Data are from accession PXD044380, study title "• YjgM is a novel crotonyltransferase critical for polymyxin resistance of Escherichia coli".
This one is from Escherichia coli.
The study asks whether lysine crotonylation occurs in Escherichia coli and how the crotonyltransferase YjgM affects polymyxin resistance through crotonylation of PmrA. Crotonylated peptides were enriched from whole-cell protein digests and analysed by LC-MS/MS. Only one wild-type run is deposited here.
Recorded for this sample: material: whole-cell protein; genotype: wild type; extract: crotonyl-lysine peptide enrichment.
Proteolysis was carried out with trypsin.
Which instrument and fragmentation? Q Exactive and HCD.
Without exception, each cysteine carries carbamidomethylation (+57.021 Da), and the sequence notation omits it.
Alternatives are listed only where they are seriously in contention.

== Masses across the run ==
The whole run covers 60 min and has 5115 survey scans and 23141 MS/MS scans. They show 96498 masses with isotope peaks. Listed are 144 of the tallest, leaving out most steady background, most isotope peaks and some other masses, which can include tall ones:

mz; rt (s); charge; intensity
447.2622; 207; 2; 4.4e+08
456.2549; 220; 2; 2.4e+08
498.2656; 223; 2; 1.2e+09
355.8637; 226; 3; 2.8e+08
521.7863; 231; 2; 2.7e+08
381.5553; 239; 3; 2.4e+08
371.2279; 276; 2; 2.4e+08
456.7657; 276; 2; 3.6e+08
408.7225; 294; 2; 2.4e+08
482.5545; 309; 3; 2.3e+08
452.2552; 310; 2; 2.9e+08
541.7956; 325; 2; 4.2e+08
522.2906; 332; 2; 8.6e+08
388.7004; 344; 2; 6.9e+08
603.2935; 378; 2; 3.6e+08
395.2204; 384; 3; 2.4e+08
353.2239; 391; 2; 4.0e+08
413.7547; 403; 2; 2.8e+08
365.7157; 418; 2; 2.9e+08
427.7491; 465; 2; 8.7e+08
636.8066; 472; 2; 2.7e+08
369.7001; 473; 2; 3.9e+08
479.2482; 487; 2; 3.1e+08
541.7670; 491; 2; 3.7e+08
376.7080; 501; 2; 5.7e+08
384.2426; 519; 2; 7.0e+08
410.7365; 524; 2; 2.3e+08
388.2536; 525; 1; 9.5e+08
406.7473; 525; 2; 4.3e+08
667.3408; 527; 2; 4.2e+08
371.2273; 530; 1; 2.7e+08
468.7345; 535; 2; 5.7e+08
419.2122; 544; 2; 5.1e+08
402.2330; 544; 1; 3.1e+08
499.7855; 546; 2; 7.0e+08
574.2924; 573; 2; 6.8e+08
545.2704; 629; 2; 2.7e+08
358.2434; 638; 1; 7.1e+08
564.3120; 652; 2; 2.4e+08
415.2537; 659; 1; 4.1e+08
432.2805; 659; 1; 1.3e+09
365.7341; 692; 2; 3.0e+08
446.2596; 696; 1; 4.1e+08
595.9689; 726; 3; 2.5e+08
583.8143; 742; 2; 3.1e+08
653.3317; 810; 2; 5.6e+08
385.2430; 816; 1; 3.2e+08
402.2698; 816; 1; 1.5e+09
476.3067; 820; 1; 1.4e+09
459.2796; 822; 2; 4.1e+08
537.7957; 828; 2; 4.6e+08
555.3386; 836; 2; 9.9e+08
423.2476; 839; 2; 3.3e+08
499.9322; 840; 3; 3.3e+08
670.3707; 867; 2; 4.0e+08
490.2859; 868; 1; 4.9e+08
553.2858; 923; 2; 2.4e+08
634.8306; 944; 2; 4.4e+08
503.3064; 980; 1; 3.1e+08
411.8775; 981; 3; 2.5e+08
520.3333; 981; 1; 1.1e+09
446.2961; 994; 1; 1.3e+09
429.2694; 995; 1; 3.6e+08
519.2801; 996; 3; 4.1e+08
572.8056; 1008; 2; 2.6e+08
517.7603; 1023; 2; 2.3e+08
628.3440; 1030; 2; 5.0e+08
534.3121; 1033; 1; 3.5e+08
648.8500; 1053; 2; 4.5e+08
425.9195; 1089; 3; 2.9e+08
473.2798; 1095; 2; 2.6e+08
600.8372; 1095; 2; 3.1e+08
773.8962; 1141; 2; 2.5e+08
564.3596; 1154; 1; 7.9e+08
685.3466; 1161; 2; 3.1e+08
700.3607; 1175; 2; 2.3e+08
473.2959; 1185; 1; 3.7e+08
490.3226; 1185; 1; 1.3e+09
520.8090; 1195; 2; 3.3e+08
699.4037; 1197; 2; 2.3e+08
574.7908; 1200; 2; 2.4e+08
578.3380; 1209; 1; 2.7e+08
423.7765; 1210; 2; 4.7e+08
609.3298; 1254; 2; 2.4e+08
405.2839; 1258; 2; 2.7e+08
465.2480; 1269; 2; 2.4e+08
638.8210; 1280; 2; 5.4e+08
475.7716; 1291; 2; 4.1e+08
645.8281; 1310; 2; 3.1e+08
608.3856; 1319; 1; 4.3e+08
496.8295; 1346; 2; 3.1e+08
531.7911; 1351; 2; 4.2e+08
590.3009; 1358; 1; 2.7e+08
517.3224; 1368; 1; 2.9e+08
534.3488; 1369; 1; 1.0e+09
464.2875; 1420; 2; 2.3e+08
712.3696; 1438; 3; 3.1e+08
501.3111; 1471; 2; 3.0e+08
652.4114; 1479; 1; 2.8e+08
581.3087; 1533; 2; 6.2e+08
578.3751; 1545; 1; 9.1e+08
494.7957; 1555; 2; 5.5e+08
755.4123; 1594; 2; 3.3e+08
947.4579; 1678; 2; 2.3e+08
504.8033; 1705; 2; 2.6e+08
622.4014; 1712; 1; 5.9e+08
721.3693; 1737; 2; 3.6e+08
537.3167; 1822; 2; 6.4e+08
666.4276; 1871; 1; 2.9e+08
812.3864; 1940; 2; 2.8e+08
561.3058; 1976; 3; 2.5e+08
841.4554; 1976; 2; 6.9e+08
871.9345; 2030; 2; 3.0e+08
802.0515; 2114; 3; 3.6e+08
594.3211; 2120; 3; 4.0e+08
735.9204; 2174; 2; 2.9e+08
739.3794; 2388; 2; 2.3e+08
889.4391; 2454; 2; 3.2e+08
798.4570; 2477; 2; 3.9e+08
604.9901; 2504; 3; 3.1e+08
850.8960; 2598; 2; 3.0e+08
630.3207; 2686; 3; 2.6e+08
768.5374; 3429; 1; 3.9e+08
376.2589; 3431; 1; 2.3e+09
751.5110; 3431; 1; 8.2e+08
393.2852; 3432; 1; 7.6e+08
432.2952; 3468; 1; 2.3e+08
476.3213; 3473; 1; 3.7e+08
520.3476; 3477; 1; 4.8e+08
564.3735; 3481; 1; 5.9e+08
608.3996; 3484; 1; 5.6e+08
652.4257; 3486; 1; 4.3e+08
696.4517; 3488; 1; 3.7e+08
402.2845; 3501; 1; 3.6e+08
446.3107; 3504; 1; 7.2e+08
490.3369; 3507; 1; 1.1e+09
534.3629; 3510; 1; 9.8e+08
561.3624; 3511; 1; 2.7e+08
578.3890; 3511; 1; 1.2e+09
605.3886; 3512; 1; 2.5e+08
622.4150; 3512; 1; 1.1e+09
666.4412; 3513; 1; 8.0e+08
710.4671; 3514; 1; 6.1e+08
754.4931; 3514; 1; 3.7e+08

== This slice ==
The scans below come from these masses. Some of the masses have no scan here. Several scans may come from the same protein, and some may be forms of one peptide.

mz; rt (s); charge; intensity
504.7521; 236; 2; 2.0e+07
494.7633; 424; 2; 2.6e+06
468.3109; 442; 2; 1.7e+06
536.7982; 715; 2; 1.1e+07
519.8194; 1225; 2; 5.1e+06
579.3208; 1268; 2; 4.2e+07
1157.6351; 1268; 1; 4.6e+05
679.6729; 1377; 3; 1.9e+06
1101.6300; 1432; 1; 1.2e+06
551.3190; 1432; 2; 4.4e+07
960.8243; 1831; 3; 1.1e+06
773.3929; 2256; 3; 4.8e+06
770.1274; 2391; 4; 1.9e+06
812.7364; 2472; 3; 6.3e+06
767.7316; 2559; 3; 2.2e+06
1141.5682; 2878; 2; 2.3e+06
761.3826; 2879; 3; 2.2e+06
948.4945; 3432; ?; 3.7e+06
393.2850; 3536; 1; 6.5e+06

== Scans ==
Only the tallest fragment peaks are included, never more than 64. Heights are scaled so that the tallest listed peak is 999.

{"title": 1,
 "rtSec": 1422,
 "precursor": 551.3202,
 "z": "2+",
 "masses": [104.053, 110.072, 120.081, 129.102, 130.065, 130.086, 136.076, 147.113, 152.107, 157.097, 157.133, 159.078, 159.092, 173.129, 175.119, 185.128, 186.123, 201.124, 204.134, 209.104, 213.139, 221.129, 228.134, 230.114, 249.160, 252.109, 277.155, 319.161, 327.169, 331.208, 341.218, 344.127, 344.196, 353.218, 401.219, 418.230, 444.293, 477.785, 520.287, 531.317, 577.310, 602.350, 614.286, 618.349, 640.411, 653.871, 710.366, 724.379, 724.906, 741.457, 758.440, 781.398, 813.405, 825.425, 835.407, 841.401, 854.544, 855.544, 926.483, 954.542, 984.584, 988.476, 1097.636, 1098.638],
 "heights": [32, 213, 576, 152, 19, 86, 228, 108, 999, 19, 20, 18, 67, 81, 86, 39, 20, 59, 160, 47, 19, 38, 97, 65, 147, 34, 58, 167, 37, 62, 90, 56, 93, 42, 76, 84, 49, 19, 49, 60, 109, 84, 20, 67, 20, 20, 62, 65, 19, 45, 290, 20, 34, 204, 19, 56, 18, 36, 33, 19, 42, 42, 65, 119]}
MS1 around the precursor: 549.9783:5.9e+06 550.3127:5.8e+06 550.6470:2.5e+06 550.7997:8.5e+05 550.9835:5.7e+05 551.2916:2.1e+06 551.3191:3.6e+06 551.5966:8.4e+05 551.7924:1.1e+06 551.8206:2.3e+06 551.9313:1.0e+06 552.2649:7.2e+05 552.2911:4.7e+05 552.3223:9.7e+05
ID: FK[Crotonyl]GVALVDGK
P(correct): 99%
Lower-ranked matches: none in contention
Source protein: 3-hydroxyacyl-[acyl-carrier-protein] dehydratase FabZ (fabZ, P0A6Q8)
Peaks accounted for: immonium F at 120.081, y1-H2O at 129.102, y1-NH3 at 130.086, y1 at 147.113, y2-H2O at 186.123, y2 at 204.134, int GVA at 228.134, y3 at 319.161, b2-NH3 at 327.169, int GVAL at 341.218, b2 at 344.196, int K[Crotonyl]GV at 353.218, b3 at 401.219, y4 at 418.230, y9++ at 477.785, y5 at 531.317, y6 at 602.350, y8 at 758.440

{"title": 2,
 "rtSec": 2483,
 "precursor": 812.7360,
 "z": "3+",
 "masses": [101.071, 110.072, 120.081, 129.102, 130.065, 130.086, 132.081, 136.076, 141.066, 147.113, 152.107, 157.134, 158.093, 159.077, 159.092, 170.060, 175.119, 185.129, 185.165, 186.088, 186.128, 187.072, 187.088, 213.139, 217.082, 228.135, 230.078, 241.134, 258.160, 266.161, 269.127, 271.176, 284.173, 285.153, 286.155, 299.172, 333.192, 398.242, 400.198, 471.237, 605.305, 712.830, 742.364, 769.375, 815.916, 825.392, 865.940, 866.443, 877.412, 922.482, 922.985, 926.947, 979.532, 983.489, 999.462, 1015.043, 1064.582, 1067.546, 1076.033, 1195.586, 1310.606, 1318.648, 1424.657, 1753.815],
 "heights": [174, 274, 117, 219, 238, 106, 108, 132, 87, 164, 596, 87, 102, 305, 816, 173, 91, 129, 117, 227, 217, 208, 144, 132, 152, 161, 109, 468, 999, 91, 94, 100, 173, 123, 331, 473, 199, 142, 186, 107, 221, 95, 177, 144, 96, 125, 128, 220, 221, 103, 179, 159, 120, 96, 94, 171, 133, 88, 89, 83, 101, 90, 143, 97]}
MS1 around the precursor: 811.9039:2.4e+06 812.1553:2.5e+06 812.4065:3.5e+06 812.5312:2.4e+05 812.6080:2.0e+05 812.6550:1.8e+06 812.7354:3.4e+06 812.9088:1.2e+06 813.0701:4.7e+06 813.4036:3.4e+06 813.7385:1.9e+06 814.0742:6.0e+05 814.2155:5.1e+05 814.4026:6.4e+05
ID: WVNALVSELNDK[Crotonyl]EQHGSQWK
P(correct): 99%
Lower-ranked matches: none in contention
Source protein: DNA gyrase subunit B (gyrB, P0AES7)
Peaks accounted for: immonium Q at 101.071, immonium H at 110.072, y1-H2O at 129.102, y1-NH3 at 130.086, y1 at 147.113, int AL-CO at 157.134, int NA-CO at 158.093, immonium W at 159.092, int AL at 185.129, int NA at 186.088, int SE at 217.082, int LN at 228.135, int ND at 230.078, a2 at 258.160, b2 at 286.155, int NAL at 299.172, y2 at 333.192, int VNAL at 398.242, b3 at 400.198, b4 at 471.237, y5 at 605.305, y11++ at 712.830, y6 at 742.364, y12++ at 769.375, y14++ at 877.412, y15++ at 926.947, y16++ at 983.489, y8 at 999.462, y18++ at 1076.033, y9 at 1195.586, y10 at 1310.606, y11 at 1424.657, y14 at 1753.815

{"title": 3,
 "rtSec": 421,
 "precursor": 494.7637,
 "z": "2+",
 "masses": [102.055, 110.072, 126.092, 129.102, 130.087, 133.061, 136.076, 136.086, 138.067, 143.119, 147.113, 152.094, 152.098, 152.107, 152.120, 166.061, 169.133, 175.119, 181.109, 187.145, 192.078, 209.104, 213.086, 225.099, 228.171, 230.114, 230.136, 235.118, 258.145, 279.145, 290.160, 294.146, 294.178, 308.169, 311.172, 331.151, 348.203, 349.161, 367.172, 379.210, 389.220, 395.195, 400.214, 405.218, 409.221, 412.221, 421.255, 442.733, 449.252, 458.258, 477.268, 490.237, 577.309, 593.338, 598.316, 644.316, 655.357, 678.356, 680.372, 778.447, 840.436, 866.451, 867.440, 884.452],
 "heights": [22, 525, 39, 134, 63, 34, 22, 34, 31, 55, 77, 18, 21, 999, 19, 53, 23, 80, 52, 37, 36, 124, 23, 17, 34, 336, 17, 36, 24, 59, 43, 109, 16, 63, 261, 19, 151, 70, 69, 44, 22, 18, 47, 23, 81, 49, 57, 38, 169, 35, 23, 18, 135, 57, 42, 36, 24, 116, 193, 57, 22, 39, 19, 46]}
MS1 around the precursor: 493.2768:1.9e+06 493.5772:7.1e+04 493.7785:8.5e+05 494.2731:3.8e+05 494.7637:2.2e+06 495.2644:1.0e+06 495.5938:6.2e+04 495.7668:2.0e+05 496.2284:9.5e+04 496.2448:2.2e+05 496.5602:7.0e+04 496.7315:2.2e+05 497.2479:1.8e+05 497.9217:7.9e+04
ID: NK[Crotonyl]TPIHPN
P(correct): 90%
Lower-ranked matches: none in contention
Source protein: DNA gyrase subunit B (gyrB, P0AES7)
Peaks accounted for: immonium H at 110.072, y1 at 133.061, y2-NH3 at 213.086, y2 at 230.114, b2-NH3 at 294.146, b2 at 311.172, int PIH at 348.203, y3-H2O at 349.161, y3 at 367.172, b3-NH3 at 395.195, b3 at 412.221, int TPIH at 449.252, y5 at 577.309, y6 at 678.356

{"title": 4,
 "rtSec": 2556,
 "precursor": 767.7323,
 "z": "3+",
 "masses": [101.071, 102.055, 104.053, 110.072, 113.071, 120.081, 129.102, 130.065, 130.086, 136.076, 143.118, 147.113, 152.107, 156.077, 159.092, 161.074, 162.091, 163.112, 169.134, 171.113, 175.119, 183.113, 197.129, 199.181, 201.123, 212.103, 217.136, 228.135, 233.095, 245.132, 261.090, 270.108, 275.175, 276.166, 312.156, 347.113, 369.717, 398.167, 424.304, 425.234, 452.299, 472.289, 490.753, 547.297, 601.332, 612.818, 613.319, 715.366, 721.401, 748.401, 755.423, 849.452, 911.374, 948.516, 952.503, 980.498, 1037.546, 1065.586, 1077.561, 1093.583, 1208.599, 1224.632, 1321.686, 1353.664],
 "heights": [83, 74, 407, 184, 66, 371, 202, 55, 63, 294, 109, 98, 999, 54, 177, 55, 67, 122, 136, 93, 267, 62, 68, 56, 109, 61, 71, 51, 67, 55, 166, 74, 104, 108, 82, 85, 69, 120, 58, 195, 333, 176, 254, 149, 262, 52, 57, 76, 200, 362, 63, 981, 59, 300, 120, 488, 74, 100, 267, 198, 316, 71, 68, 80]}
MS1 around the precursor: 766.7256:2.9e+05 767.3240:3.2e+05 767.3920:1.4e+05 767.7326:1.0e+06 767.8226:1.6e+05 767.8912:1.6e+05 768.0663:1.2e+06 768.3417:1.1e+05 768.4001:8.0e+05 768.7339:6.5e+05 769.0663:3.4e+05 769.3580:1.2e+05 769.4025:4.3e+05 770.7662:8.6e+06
ID: RPVVPGDQMIMEVTFEK[Crotonyl]TR
P(correct): 99%
Lower-ranked matches: none in contention
Source protein: 3-hydroxyacyl-[acyl-carrier-protein] dehydratase FabZ (fabZ, P0A6Q8)
Peaks accounted for: immonium Q at 101.071, immonium E at 102.055, immonium M at 104.053, immonium F at 120.081, int PV-CO at 169.134, y1 at 175.119, int VT-H2O at 183.113, int PV at 197.129, int VT at 201.123, int MI-CO at 217.136, y3-NH3++ at 228.135, int ME-CO at 233.095, int MI at 245.132, int ME at 261.090, int PGD at 270.108, y2 at 276.166, int PGDQ at 398.167, a4 at 424.304, b8++ at 425.234, b4 at 452.299, y3 at 472.289, b9++ at 490.753, b10++ at 547.297, y4 at 601.332, b11++ at 612.818, b11++ iso1 at 613.319, b7 at 721.401, y5 at 748.401, b8 at 849.452, y7 at 948.516, a9 at 952.503, b9 at 980.498, a10 at 1065.586, y8 at 1077.561, b10 at 1093.583, y9 at 1208.599, b11 at 1224.632, y10 at 1321.686, b12 at 1353.664

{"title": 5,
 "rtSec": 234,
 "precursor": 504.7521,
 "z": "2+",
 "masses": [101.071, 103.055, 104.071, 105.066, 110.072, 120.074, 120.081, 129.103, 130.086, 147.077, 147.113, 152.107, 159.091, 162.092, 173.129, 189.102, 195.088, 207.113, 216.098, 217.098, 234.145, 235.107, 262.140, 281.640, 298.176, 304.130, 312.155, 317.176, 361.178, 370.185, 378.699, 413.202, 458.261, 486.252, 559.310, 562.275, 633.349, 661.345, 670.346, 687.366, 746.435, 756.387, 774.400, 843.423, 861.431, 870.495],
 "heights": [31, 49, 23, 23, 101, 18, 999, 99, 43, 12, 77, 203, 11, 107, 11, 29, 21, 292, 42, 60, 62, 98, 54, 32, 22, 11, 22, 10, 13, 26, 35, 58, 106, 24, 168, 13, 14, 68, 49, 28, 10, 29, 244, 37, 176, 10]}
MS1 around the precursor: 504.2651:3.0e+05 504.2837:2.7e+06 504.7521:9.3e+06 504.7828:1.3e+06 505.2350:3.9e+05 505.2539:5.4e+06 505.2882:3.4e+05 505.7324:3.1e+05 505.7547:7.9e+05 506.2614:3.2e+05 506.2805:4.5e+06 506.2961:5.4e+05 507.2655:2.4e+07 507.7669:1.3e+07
ID: FSSQTK[Crotonyl]DK
P(correct): 99%
Lower-ranked matches: none in contention
Source protein: DNA gyrase subunit B (gyrB, P0AES7)
Peaks accounted for: immonium Q at 101.071, immonium F at 120.081, y1-H2O at 129.103, y1-NH3 at 130.086, y1 at 147.113, a2 at 207.113, int SQ at 216.098, b2-H2O at 217.098, b2 at 235.107, y2 at 262.140, int TK[Crotonyl] at 298.176, b3-H2O at 304.130, int K[Crotonyl]D at 312.155, y6-H2O++ at 378.699, int TK[Crotonyl]D at 413.202, y3 at 458.261, y4 at 559.310, y5-NH3 at 670.346, y5 at 687.366, y6-H2O at 756.387, y6 at 774.400, y7-H2O at 843.423, y7 at 861.431

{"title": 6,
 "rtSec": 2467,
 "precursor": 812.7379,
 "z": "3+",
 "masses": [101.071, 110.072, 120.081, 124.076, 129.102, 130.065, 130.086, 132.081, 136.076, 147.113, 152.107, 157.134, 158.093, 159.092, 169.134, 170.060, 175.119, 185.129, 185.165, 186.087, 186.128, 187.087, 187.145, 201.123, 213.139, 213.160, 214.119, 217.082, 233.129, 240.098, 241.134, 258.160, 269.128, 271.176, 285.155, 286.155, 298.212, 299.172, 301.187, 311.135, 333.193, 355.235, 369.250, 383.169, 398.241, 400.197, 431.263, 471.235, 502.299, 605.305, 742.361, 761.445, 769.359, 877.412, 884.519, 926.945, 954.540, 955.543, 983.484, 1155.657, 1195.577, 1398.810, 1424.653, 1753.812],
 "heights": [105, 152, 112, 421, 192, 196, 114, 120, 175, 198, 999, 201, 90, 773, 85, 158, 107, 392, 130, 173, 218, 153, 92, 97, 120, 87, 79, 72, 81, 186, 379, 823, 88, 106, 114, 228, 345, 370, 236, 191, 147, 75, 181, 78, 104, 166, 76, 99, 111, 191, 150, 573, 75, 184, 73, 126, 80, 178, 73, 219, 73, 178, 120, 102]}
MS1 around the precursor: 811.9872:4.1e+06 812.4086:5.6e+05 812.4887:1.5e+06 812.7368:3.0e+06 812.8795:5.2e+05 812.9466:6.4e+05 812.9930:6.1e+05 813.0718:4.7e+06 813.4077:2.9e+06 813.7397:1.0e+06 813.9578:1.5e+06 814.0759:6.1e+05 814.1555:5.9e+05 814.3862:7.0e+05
Same precursor as scan 2 and at about the same time. Shared peaks include scan 2's y5, y6, y9, y11, y14, y14++, y15++ and y16++.
ID: WVNALVSELNDK[Crotonyl]EQHGSQWK
P(correct): 99%
Lower-ranked matches: none in contention
Source protein: DNA gyrase subunit B (gyrB, P0AES7)
Peaks accounted for: immonium Q at 101.071, immonium H at 110.072, y1-H2O at 129.102, y1-NH3 at 130.086, y1 at 147.113, immonium W at 159.092, a2 at 258.160, int VNA at 285.155, b2 at 286.155, int NAL at 299.172, y2 at 333.193, b3-NH3 at 383.169, int VNAL at 398.241, b3 at 400.197, b4 at 471.235, y5 at 605.305, y6 at 742.361, y14++ at 877.412, y15++ at 926.945, y16++ at 983.484, y9 at 1195.577, y11 at 1424.653, y14 at 1753.812

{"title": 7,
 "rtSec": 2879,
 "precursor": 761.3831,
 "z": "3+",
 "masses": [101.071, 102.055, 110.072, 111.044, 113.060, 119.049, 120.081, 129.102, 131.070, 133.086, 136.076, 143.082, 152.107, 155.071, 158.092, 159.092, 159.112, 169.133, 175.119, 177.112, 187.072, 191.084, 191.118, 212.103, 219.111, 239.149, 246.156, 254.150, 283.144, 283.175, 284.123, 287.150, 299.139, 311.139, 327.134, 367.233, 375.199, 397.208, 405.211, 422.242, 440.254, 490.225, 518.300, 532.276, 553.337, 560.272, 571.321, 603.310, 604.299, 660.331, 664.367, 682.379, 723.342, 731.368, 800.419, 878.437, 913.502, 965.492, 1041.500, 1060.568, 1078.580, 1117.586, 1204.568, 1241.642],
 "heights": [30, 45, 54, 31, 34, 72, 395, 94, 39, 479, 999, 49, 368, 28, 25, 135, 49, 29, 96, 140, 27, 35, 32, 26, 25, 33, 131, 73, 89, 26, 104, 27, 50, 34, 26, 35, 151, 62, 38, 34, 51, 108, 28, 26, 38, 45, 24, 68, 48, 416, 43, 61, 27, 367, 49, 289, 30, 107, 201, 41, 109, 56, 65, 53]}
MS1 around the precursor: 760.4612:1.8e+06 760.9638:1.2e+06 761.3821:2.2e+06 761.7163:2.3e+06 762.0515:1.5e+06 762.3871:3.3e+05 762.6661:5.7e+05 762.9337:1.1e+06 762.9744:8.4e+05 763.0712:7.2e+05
ID: SVGK[Crotonyl]LEPGELYYFAGIDEAR
P(correct): 99%
Lower-ranked matches: none in contention
Source protein: 3-hydroxyacyl-[acyl-carrier-protein] dehydratase FabZ (fabZ, P0A6Q8)
Peaks accounted for: immonium E at 102.055, immonium F at 120.081, immonium Y at 136.076, y1-NH3 at 158.092, a2 at 159.112, y1 at 175.119, int GE at 187.072, int FA-CO at 191.118, int FA at 219.111, y2 at 246.156, int GK[Crotonyl] at 254.150, int YF-CO at 283.144, int EPG at 284.123, int YY-CO at 299.139, int YF at 311.139, int YY at 327.134, int GK[Crotonyl]L at 367.233, y3 at 375.199, int LEPG at 397.208, b4-H2O at 422.242, b4 at 440.254, y4 at 490.225, b5 at 553.337, int PGELY at 560.272, y5 at 603.310, y6 at 660.331, b6-H2O at 664.367, b6 at 682.379, y7 at 731.368, y8 at 878.437, b9 at 965.492, y9 at 1041.500, b10-H2O at 1060.568, b10 at 1078.580, y10 at 1204.568, b11 at 1241.642

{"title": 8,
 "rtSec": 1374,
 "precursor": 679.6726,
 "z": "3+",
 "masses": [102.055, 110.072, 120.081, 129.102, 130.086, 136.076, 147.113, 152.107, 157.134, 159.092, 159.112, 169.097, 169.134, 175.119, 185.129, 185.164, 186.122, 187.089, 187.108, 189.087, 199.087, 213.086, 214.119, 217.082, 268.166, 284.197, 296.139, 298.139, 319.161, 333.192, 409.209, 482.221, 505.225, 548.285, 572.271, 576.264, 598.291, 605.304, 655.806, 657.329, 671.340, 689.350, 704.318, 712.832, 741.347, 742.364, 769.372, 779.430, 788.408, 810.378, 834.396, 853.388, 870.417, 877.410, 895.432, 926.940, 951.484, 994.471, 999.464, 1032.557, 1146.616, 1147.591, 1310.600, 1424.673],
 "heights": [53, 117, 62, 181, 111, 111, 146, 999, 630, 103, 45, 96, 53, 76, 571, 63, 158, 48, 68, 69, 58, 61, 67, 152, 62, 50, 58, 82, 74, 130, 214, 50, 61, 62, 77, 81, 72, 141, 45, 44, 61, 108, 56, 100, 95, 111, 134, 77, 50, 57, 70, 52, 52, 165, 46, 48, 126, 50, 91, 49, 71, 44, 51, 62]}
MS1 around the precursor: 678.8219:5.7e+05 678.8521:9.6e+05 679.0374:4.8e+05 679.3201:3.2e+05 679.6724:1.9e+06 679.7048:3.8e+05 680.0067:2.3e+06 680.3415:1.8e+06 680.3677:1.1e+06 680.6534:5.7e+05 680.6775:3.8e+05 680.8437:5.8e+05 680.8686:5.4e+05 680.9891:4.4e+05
Compared with scan 2, the neutral mass is about 399.19 Da lighter. Shared peaks include that scan's y6, y8, y10, y11, y11++, y12++, y14++ and y15++.
ID: ALVSELNDK[Crotonyl]EQHGSQWK
P(correct): 90%
Lower-ranked matches: none in contention
Source protein: DNA gyrase subunit B (gyrB, P0AES7)
Peaks accounted for: immonium E at 102.055, immonium H at 110.072, y1-H2O at 129.102, y1-NH3 at 130.086, y1 at 147.113, a2 at 157.134, immonium W at 159.092, int VS-CO at 159.112, int VS-H2O at 169.097, b2 at 185.129, int VS at 187.108, int SE-CO at 189.087, int SE at 217.082, b3 at 284.197, y2 at 333.192, y4 at 548.285, y9++ at 598.291, y5 at 605.304, y10++ at 655.806, y11-NH3++ at 704.318, y11++ at 712.832, y6 at 742.364, y12++ at 769.372, y7-NH3 at 853.388, y7 at 870.417, y14++ at 877.410, y15++ at 926.940, y8 at 999.464, y10 at 1310.600, y11 at 1424.673

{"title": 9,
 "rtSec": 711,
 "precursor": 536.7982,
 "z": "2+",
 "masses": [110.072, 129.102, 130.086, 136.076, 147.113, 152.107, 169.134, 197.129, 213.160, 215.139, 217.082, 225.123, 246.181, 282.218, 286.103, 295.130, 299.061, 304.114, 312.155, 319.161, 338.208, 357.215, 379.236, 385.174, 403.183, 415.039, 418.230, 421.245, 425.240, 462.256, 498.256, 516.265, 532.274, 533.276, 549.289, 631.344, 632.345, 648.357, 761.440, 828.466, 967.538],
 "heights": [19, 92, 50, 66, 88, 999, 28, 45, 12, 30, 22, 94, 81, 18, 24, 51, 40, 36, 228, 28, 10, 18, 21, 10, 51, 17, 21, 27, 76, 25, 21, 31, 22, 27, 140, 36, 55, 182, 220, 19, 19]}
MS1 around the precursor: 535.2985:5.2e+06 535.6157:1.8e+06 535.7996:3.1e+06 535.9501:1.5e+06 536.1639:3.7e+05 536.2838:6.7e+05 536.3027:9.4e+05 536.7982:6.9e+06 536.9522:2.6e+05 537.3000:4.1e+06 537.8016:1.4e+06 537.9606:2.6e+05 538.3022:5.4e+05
ID: DK[Crotonyl]LVSSEVK
P(correct): 99%
Lower-ranked matches: none in contention
Source protein: DNA gyrase subunit B (gyrB, P0AES7)
Peaks accounted for: y1-H2O at 129.102, y1-NH3 at 130.086, y1 at 147.113, y2 at 246.181, int SSE-H2O at 286.103, b2-NH3 at 295.130, int SSE at 304.114, b2 at 312.155, y3-H2O at 357.215, int VSSE at 403.183, b3 at 425.240, y4 at 462.256, y5 at 549.289, y6 at 648.357, y7 at 761.440

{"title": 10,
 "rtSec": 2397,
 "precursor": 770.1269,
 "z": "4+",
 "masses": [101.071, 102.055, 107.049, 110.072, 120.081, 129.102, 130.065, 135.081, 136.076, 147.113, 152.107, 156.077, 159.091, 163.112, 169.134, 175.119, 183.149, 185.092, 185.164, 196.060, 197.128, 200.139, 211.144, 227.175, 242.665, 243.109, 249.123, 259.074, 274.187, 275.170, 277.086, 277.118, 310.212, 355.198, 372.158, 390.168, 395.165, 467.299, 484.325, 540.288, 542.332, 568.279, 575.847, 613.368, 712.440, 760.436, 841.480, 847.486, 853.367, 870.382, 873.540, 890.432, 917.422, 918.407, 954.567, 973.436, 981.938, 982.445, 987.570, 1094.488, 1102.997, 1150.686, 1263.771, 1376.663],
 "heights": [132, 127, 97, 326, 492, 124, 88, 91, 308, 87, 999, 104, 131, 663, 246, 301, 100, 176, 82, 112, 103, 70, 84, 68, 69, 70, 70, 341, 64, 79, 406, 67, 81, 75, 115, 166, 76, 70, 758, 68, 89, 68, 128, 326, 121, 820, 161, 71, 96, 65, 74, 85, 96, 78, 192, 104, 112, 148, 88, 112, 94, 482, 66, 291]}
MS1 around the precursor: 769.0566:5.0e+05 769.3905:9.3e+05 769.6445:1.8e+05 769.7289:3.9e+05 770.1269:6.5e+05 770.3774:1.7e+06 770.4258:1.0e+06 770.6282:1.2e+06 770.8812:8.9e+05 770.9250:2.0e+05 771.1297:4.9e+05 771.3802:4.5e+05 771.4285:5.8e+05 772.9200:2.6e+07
ID: EQHGSQWK[Crotonyl]FDVHTNAEQNLFEPIVR
P(correct): 90%
Lower-ranked matches: none in contention
Source protein: DNA gyrase subunit B (gyrB, P0AES7)
Peaks accounted for: immonium Q at 101.071, a1 at 102.055, immonium H at 110.072, immonium F at 120.081, immonium W at 159.091, y1 at 175.119, y4++ at 242.665, y2 at 274.187, int PIV at 310.212, b3 at 395.165, y4-NH3 at 467.299, y4 at 484.325, y5 at 613.368, y6 at 760.436, b7 at 853.367, b15++ at 917.422, b16-NH3++ at 973.436, b16++ at 981.938, b16++ iso1 at 982.445, y8 at 987.570, b18-NH3++ at 1094.488, b18++ at 1102.997

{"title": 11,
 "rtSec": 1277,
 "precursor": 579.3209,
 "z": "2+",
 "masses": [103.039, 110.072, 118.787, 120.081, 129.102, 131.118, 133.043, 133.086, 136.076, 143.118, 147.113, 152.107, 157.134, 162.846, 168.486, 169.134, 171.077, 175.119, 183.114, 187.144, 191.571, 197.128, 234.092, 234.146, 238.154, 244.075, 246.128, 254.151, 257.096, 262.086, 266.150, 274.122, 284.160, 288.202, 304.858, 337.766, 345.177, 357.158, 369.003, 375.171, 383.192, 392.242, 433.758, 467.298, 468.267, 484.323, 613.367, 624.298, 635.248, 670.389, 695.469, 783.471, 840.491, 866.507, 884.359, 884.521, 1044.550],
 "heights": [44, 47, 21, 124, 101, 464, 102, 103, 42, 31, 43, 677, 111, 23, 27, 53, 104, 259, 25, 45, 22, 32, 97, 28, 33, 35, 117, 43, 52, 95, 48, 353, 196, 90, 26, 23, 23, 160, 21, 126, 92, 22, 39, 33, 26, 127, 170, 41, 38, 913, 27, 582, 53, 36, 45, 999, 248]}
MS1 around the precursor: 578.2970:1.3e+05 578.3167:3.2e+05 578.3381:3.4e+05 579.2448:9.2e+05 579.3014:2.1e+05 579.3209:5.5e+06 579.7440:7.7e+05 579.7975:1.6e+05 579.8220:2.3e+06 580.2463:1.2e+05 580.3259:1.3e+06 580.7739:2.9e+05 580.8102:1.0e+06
ID: ICTLGEK[Crotonyl]LR
P(correct): 99%
Lower-ranked matches: none in contention
Source protein: DNA gyrase subunit B (gyrB, P0AES7)
Peaks accounted for: immonium C(cam) at 133.043, y1 at 175.119, int CT-CO at 234.092, int CT-H2O at 244.075, a2 at 246.128, int CT at 262.086, b2 at 274.122, y2 at 288.202, b3-H2O at 357.158, b3 at 375.171, int GEK[Crotonyl] at 383.192, y6++ at 392.242, y7-H2O++ at 433.758, y3-NH3 at 467.298, y3 at 484.323, y4 at 613.367, y5 at 670.389, y6 at 783.471, y7-H2O at 866.507, y7 at 884.521, y8 at 1044.550

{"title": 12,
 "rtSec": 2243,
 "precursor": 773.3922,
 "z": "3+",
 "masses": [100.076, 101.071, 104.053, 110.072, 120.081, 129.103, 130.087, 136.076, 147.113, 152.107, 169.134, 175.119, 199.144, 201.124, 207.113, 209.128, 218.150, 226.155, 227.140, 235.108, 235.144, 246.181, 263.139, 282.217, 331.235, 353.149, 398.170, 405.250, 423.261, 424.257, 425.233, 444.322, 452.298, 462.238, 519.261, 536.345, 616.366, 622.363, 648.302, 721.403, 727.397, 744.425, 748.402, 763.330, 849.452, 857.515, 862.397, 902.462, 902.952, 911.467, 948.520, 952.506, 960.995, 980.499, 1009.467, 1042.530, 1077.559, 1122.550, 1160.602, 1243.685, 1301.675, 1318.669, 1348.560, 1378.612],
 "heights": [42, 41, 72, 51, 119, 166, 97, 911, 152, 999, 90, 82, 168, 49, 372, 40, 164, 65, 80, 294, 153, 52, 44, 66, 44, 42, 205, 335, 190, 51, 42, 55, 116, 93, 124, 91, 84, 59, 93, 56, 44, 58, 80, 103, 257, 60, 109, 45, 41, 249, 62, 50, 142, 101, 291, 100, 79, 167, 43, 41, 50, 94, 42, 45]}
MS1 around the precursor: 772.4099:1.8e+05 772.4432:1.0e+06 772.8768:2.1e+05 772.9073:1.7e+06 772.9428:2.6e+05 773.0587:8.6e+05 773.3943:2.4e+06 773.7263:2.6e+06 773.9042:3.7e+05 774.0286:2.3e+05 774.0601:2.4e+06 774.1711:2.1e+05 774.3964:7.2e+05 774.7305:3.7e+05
ID: RPVVPGDQMIM[Oxidation]EVTFEK[Crotonyl]TR via the M+1 peak
P(correct): 35%
Lower-ranked matches: none of these (confidence 65%)
Source protein: 3-hydroxyacyl-[acyl-carrier-protein] dehydratase FabZ (fabZ, P0A6Q8), if the peptide is right
Peaks accounted for: immonium Q at 101.071, immonium M at 104.053, immonium F at 120.081, y1 at 175.119, b8++ at 425.233, b4 at 452.298, b7 at 721.403, y5 at 748.402, b8 at 849.452, y7 at 948.520, a9 at 952.506, b9 at 980.499, y8 at 1077.559, y9-CH4SO at 1160.602

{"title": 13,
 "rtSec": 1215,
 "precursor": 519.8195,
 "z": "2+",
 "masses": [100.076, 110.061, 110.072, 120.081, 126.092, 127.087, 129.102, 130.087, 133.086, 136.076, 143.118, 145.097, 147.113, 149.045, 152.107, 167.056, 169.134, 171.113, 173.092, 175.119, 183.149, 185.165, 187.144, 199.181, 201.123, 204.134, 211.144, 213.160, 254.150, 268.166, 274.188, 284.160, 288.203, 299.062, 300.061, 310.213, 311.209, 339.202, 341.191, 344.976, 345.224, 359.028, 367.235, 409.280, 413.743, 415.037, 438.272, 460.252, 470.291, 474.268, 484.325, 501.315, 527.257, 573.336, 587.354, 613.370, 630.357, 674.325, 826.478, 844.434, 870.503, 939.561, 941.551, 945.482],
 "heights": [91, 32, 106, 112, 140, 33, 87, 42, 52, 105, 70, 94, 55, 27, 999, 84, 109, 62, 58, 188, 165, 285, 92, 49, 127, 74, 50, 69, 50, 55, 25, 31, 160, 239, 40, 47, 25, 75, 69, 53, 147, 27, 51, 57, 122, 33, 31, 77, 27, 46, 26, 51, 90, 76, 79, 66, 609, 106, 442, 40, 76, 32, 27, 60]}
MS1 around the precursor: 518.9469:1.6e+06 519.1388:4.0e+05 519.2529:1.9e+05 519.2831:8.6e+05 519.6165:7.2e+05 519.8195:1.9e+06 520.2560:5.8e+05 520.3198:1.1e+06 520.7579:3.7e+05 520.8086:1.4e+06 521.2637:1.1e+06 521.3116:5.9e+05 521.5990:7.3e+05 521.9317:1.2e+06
ID: VLK[Crotonyl]GLDAVR
P(correct): 99%
Lower-ranked matches: none in contention
Source protein: DNA gyrase subunit B (gyrB, P0AES7)
Peaks accounted for: y1 at 175.119, a2 at 185.165, b2 at 213.160, y2 at 274.188, y3 at 345.224, int LK[Crotonyl]G at 367.235, b3 at 409.280, y7++ at 413.743, y4 at 460.252, y5 at 573.336, y6 at 630.357, y7 at 826.478, y8 at 939.561

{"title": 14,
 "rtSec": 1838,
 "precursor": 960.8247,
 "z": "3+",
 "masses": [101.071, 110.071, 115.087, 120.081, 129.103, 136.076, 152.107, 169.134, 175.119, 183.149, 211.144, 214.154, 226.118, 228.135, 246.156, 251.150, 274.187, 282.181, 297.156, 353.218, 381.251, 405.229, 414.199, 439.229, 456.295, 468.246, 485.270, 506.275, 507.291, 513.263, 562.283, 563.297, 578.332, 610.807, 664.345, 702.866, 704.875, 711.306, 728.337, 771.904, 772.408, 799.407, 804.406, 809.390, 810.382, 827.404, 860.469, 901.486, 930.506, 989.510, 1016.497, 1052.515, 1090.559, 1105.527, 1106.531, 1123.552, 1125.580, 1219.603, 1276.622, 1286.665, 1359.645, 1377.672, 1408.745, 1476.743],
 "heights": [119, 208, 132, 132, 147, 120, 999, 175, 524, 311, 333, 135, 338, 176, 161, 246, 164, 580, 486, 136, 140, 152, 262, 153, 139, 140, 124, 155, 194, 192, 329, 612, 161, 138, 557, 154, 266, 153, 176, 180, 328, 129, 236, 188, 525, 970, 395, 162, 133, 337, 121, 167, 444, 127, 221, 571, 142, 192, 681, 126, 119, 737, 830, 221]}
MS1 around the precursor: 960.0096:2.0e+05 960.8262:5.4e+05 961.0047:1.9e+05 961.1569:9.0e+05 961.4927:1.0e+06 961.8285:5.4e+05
ID: QIYEHGVPQAPLAVTGETEK[Crotonyl]TGTMVR
P(correct): 99%
Lower-ranked matches: none in contention
Source protein: DNA gyrase subunit B (gyrB, P0AES7)
Peaks accounted for: a1 at 101.071, immonium H at 110.071, immonium Y at 136.076, y1 at 175.119, int PL-CO at 183.149, int PL at 211.144, a2 at 214.154, int PQ at 226.118, y2 at 274.187, int APL at 282.181, int PQA at 297.156, int APLA at 353.218, int PLAV at 381.251, y3 at 405.229, y4 at 506.275, int PQAPL at 507.291, b10++ at 562.283, y5 at 563.297, int PQAPLA at 578.332, b11++ at 610.807, y6 at 664.345, b13++ at 702.866, b6-NH3 at 711.306, b6 at 728.337, a7 at 799.407, b7-H2O at 809.390, b7-NH3 at 810.382, b7 at 827.404, y7 at 860.469, y8 at 989.510, b9 at 1052.515, y9 at 1090.559, b10-NH3 at 1106.531, b10 at 1123.552, y10 at 1219.603, y11 at 1276.622, y12-H2O at 1359.645, y12 at 1377.672, y13 at 1476.743

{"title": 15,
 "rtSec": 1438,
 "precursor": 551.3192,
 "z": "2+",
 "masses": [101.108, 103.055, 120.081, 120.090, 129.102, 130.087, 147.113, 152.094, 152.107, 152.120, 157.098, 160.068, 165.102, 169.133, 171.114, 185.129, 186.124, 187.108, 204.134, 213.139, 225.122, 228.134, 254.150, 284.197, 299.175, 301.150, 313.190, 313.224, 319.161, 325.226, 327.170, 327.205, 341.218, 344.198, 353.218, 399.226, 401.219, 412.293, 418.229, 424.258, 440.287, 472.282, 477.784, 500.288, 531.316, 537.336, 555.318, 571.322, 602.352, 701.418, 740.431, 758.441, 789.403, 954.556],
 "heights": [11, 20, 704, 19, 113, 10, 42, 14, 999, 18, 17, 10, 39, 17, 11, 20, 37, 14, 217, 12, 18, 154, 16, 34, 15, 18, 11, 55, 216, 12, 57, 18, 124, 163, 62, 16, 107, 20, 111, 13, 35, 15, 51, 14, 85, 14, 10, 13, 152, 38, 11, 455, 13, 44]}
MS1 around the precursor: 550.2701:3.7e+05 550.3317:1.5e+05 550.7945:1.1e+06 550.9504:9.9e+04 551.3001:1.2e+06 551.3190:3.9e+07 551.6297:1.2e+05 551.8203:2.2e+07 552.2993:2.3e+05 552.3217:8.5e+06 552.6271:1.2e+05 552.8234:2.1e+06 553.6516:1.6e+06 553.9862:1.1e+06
The same precursor as scan 1 and at about the same time. The peaks in common include scan 1's y1, y2, y3, y4, y5, y6, y8 and y9++.
ID: FK[Crotonyl]GVALVDGK
P(correct): 99%
Lower-ranked matches: none in contention
Source protein: 3-hydroxyacyl-[acyl-carrier-protein] dehydratase FabZ (fabZ, P0A6Q8)
Peaks accounted for: immonium K at 101.108, immonium F at 120.081, y1-H2O at 129.102, y1-NH3 at 130.087, y1 at 147.113, int GV at 157.098, int VA at 171.114, int AL at 185.129, y2-H2O at 186.124, y2-NH3 at 187.108, y2 at 204.134, int GVA at 228.134, int K[Crotonyl]G at 254.150, int VAL at 284.197, y3-H2O at 301.150, y3 at 319.161, b2-NH3 at 327.170, int GVAL at 341.218, b2 at 344.198, int K[Crotonyl]GV at 353.218, int ALVD at 399.226, b3 at 401.219, y4 at 418.229, int K[Crotonyl]GVA at 424.258, y9++ at 477.784, b4 at 500.288, y5 at 531.316, b5 at 571.322, y6 at 602.352, y7 at 701.418, y8-H2O at 740.431, y8 at 758.441, y9 at 954.556

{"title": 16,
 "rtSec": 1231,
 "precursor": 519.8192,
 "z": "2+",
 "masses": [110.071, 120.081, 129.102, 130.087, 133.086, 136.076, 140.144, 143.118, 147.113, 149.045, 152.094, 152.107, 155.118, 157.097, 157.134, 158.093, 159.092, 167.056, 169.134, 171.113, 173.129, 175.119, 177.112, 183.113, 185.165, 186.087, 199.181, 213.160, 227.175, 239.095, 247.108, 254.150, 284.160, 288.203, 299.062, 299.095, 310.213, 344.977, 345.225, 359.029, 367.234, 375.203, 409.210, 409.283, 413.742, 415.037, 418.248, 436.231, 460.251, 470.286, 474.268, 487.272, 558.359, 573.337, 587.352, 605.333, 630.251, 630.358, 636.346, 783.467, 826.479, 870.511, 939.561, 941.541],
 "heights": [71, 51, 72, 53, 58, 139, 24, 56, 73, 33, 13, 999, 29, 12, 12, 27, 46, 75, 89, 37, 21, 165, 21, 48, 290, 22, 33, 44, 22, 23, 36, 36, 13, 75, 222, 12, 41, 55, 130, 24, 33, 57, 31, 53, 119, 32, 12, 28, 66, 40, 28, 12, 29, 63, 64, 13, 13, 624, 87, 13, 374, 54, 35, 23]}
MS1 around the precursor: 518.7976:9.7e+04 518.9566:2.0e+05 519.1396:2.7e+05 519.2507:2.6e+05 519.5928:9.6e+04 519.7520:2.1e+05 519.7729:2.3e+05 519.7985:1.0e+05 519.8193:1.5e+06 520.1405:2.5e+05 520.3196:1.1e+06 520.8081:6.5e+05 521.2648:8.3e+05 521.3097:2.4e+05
The same precursor as scan 13 and at about the same time. The peaks in common include that scan's y1, y3, y4, y5, y6, y7, y7++ and y8.
ID: VLK[Crotonyl]GLDAVR
P(correct): 99%
Lower-ranked matches: none in contention
Source protein: DNA gyrase subunit B (gyrB, P0AES7)
Peaks accounted for: y1-NH3 at 158.093, y1 at 175.119, a2 at 185.165, b2 at 213.160, y3 at 345.225, int LK[Crotonyl]G at 367.234, b3 at 409.283, y7++ at 413.742, y4 at 460.251, y8++ at 470.286, y5 at 573.337, y6 at 630.358, y7 at 826.479, y8 at 939.561

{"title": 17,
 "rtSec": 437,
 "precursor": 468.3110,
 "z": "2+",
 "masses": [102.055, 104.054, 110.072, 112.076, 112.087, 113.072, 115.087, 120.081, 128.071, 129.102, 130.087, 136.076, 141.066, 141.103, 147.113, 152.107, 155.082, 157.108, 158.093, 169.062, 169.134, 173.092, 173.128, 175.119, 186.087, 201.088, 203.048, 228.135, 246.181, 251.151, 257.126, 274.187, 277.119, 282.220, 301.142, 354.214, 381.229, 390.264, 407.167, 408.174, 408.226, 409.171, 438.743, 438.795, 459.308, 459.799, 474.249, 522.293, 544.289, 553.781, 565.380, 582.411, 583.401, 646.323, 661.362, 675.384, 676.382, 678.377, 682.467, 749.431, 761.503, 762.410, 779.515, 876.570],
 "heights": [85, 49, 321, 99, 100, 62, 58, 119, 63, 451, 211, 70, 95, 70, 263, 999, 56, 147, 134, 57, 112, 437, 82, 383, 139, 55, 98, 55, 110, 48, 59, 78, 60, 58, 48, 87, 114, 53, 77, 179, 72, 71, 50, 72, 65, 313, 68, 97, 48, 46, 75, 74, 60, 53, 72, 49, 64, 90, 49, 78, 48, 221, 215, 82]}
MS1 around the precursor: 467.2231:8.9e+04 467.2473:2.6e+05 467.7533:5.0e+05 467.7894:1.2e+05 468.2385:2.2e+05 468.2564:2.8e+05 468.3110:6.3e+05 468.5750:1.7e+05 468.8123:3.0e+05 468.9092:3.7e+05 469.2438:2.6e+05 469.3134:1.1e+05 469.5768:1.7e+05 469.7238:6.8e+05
ID: RPVVLK[Crotonyl]R
P(correct): 99%
Lower-ranked matches: none in contention
Source protein: Ribosomal protein uL16 3-hydroxylase (roxA, P27431)
Peaks accounted for: immonium R-NH3 at 112.087, y1-H2O at 157.108, y1-NH3 at 158.093, y1 at 175.119, b5-H2O++ at 274.187, y2-NH3 at 354.214, y6++ at 390.264, prec-H2O++ at 459.308, prec-NH3++ at 459.799, b5 at 565.380, y4 at 583.401, y5 at 682.467, b6 at 761.503, y6 at 779.515

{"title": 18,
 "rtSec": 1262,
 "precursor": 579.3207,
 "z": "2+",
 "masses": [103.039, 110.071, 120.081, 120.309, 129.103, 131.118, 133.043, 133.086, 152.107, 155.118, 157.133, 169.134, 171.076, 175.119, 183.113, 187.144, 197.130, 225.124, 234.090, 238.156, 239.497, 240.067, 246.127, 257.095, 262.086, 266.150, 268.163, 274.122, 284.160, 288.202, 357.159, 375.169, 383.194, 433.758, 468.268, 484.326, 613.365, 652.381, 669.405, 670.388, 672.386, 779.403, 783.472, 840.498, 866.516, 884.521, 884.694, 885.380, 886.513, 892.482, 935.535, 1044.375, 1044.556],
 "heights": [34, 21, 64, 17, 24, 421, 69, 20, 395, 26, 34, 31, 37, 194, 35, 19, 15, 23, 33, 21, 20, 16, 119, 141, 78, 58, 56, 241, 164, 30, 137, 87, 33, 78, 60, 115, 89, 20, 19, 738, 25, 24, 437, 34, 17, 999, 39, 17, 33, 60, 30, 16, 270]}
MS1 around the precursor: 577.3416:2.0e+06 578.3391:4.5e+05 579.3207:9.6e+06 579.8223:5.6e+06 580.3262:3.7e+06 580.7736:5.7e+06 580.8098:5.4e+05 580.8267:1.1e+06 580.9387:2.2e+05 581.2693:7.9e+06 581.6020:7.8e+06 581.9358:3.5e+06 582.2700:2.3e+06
Same precursor as scan 11 and at about the same time. Shared peaks include that scan's y1, y2, y3, y4, y5, y6, y7 and y8.
ID: ICTLGEK[Crotonyl]LR
P(correct): 99%
Lower-ranked matches: none in contention
Source protein: DNA gyrase subunit B (gyrB, P0AES7)
Peaks accounted for: immonium C(cam) at 133.043, y1 at 175.119, int CT-CO at 234.090, a2 at 246.127, int CT at 262.086, b2 at 274.122, y2 at 288.202, b3-H2O at 357.159, b3 at 375.169, int GEK[Crotonyl] at 383.194, y7-H2O++ at 433.758, y3 at 484.326, y4 at 613.365, y5-H2O at 652.381, y5 at 670.388, y6 at 783.472, y7-H2O at 866.516, y7 at 884.521, y8 at 1044.556

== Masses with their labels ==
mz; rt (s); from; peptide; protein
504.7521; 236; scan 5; FSSQTK[Crotonyl]DK; gyrB
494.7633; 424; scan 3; NK[Crotonyl]TPIHPN; gyrB
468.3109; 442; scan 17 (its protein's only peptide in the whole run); RPVVLK[Crotonyl]R; roxA (rests on one peptide)
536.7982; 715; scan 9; DK[Crotonyl]LVSSEVK; gyrB
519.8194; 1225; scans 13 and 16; VLK[Crotonyl]GLDAVR; gyrB
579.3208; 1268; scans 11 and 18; ICTLGEK[Crotonyl]LR; gyrB
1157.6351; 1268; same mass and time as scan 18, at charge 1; ICTLGEK[Crotonyl]LR; gyrB
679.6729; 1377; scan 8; ALVSELNDK[Crotonyl]EQHGSQWK; gyrB
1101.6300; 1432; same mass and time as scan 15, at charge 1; FK[Crotonyl]GVALVDGK; fabZ
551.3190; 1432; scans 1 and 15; FK[Crotonyl]GVALVDGK; fabZ
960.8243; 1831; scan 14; QIYEHGVPQAPLAVTGETEK[Crotonyl]TGTMVR; gyrB
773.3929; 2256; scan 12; RPVVPGDQMIM[Oxidation]EVTFEK[Crotonyl]TR via the M+1 peak (only a guess); fabZ, if the peptide is right
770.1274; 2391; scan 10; EQHGSQWK[Crotonyl]FDVHTNAEQNLFEPIVR; gyrB
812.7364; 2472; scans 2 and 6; WVNALVSELNDK[Crotonyl]EQHGSQWK; gyrB
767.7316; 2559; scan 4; RPVVPGDQMIMEVTFEK[Crotonyl]TR; fabZ
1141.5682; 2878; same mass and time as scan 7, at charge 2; SVGK[Crotonyl]LEPGELYYFAGIDEAR; fabZ
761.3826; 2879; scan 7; SVGK[Crotonyl]LEPGELYYFAGIDEAR; fabZ
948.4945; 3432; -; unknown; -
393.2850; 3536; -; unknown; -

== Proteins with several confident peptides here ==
- Scans 1, 4, 7 and 15: 3 peptides of 3-hydroxyacyl-[acyl-carrier-protein] dehydratase FabZ (fabZ, P0A6Q8). These scans cover residues 81-100, 103-121 and 127-136 of its 151 residues. Scan 12 may belong here too.
- Scans 2, 3, 5, 6, 8, 9, 10, 11, 13, 14, 16 and 18: 9 peptides of DNA gyrase subunit B (gyrB, P0AES7). These scans cover residues 12-20, 143-168, 232-239, 332-346, 629-665 and 690-698 of its 804 residues.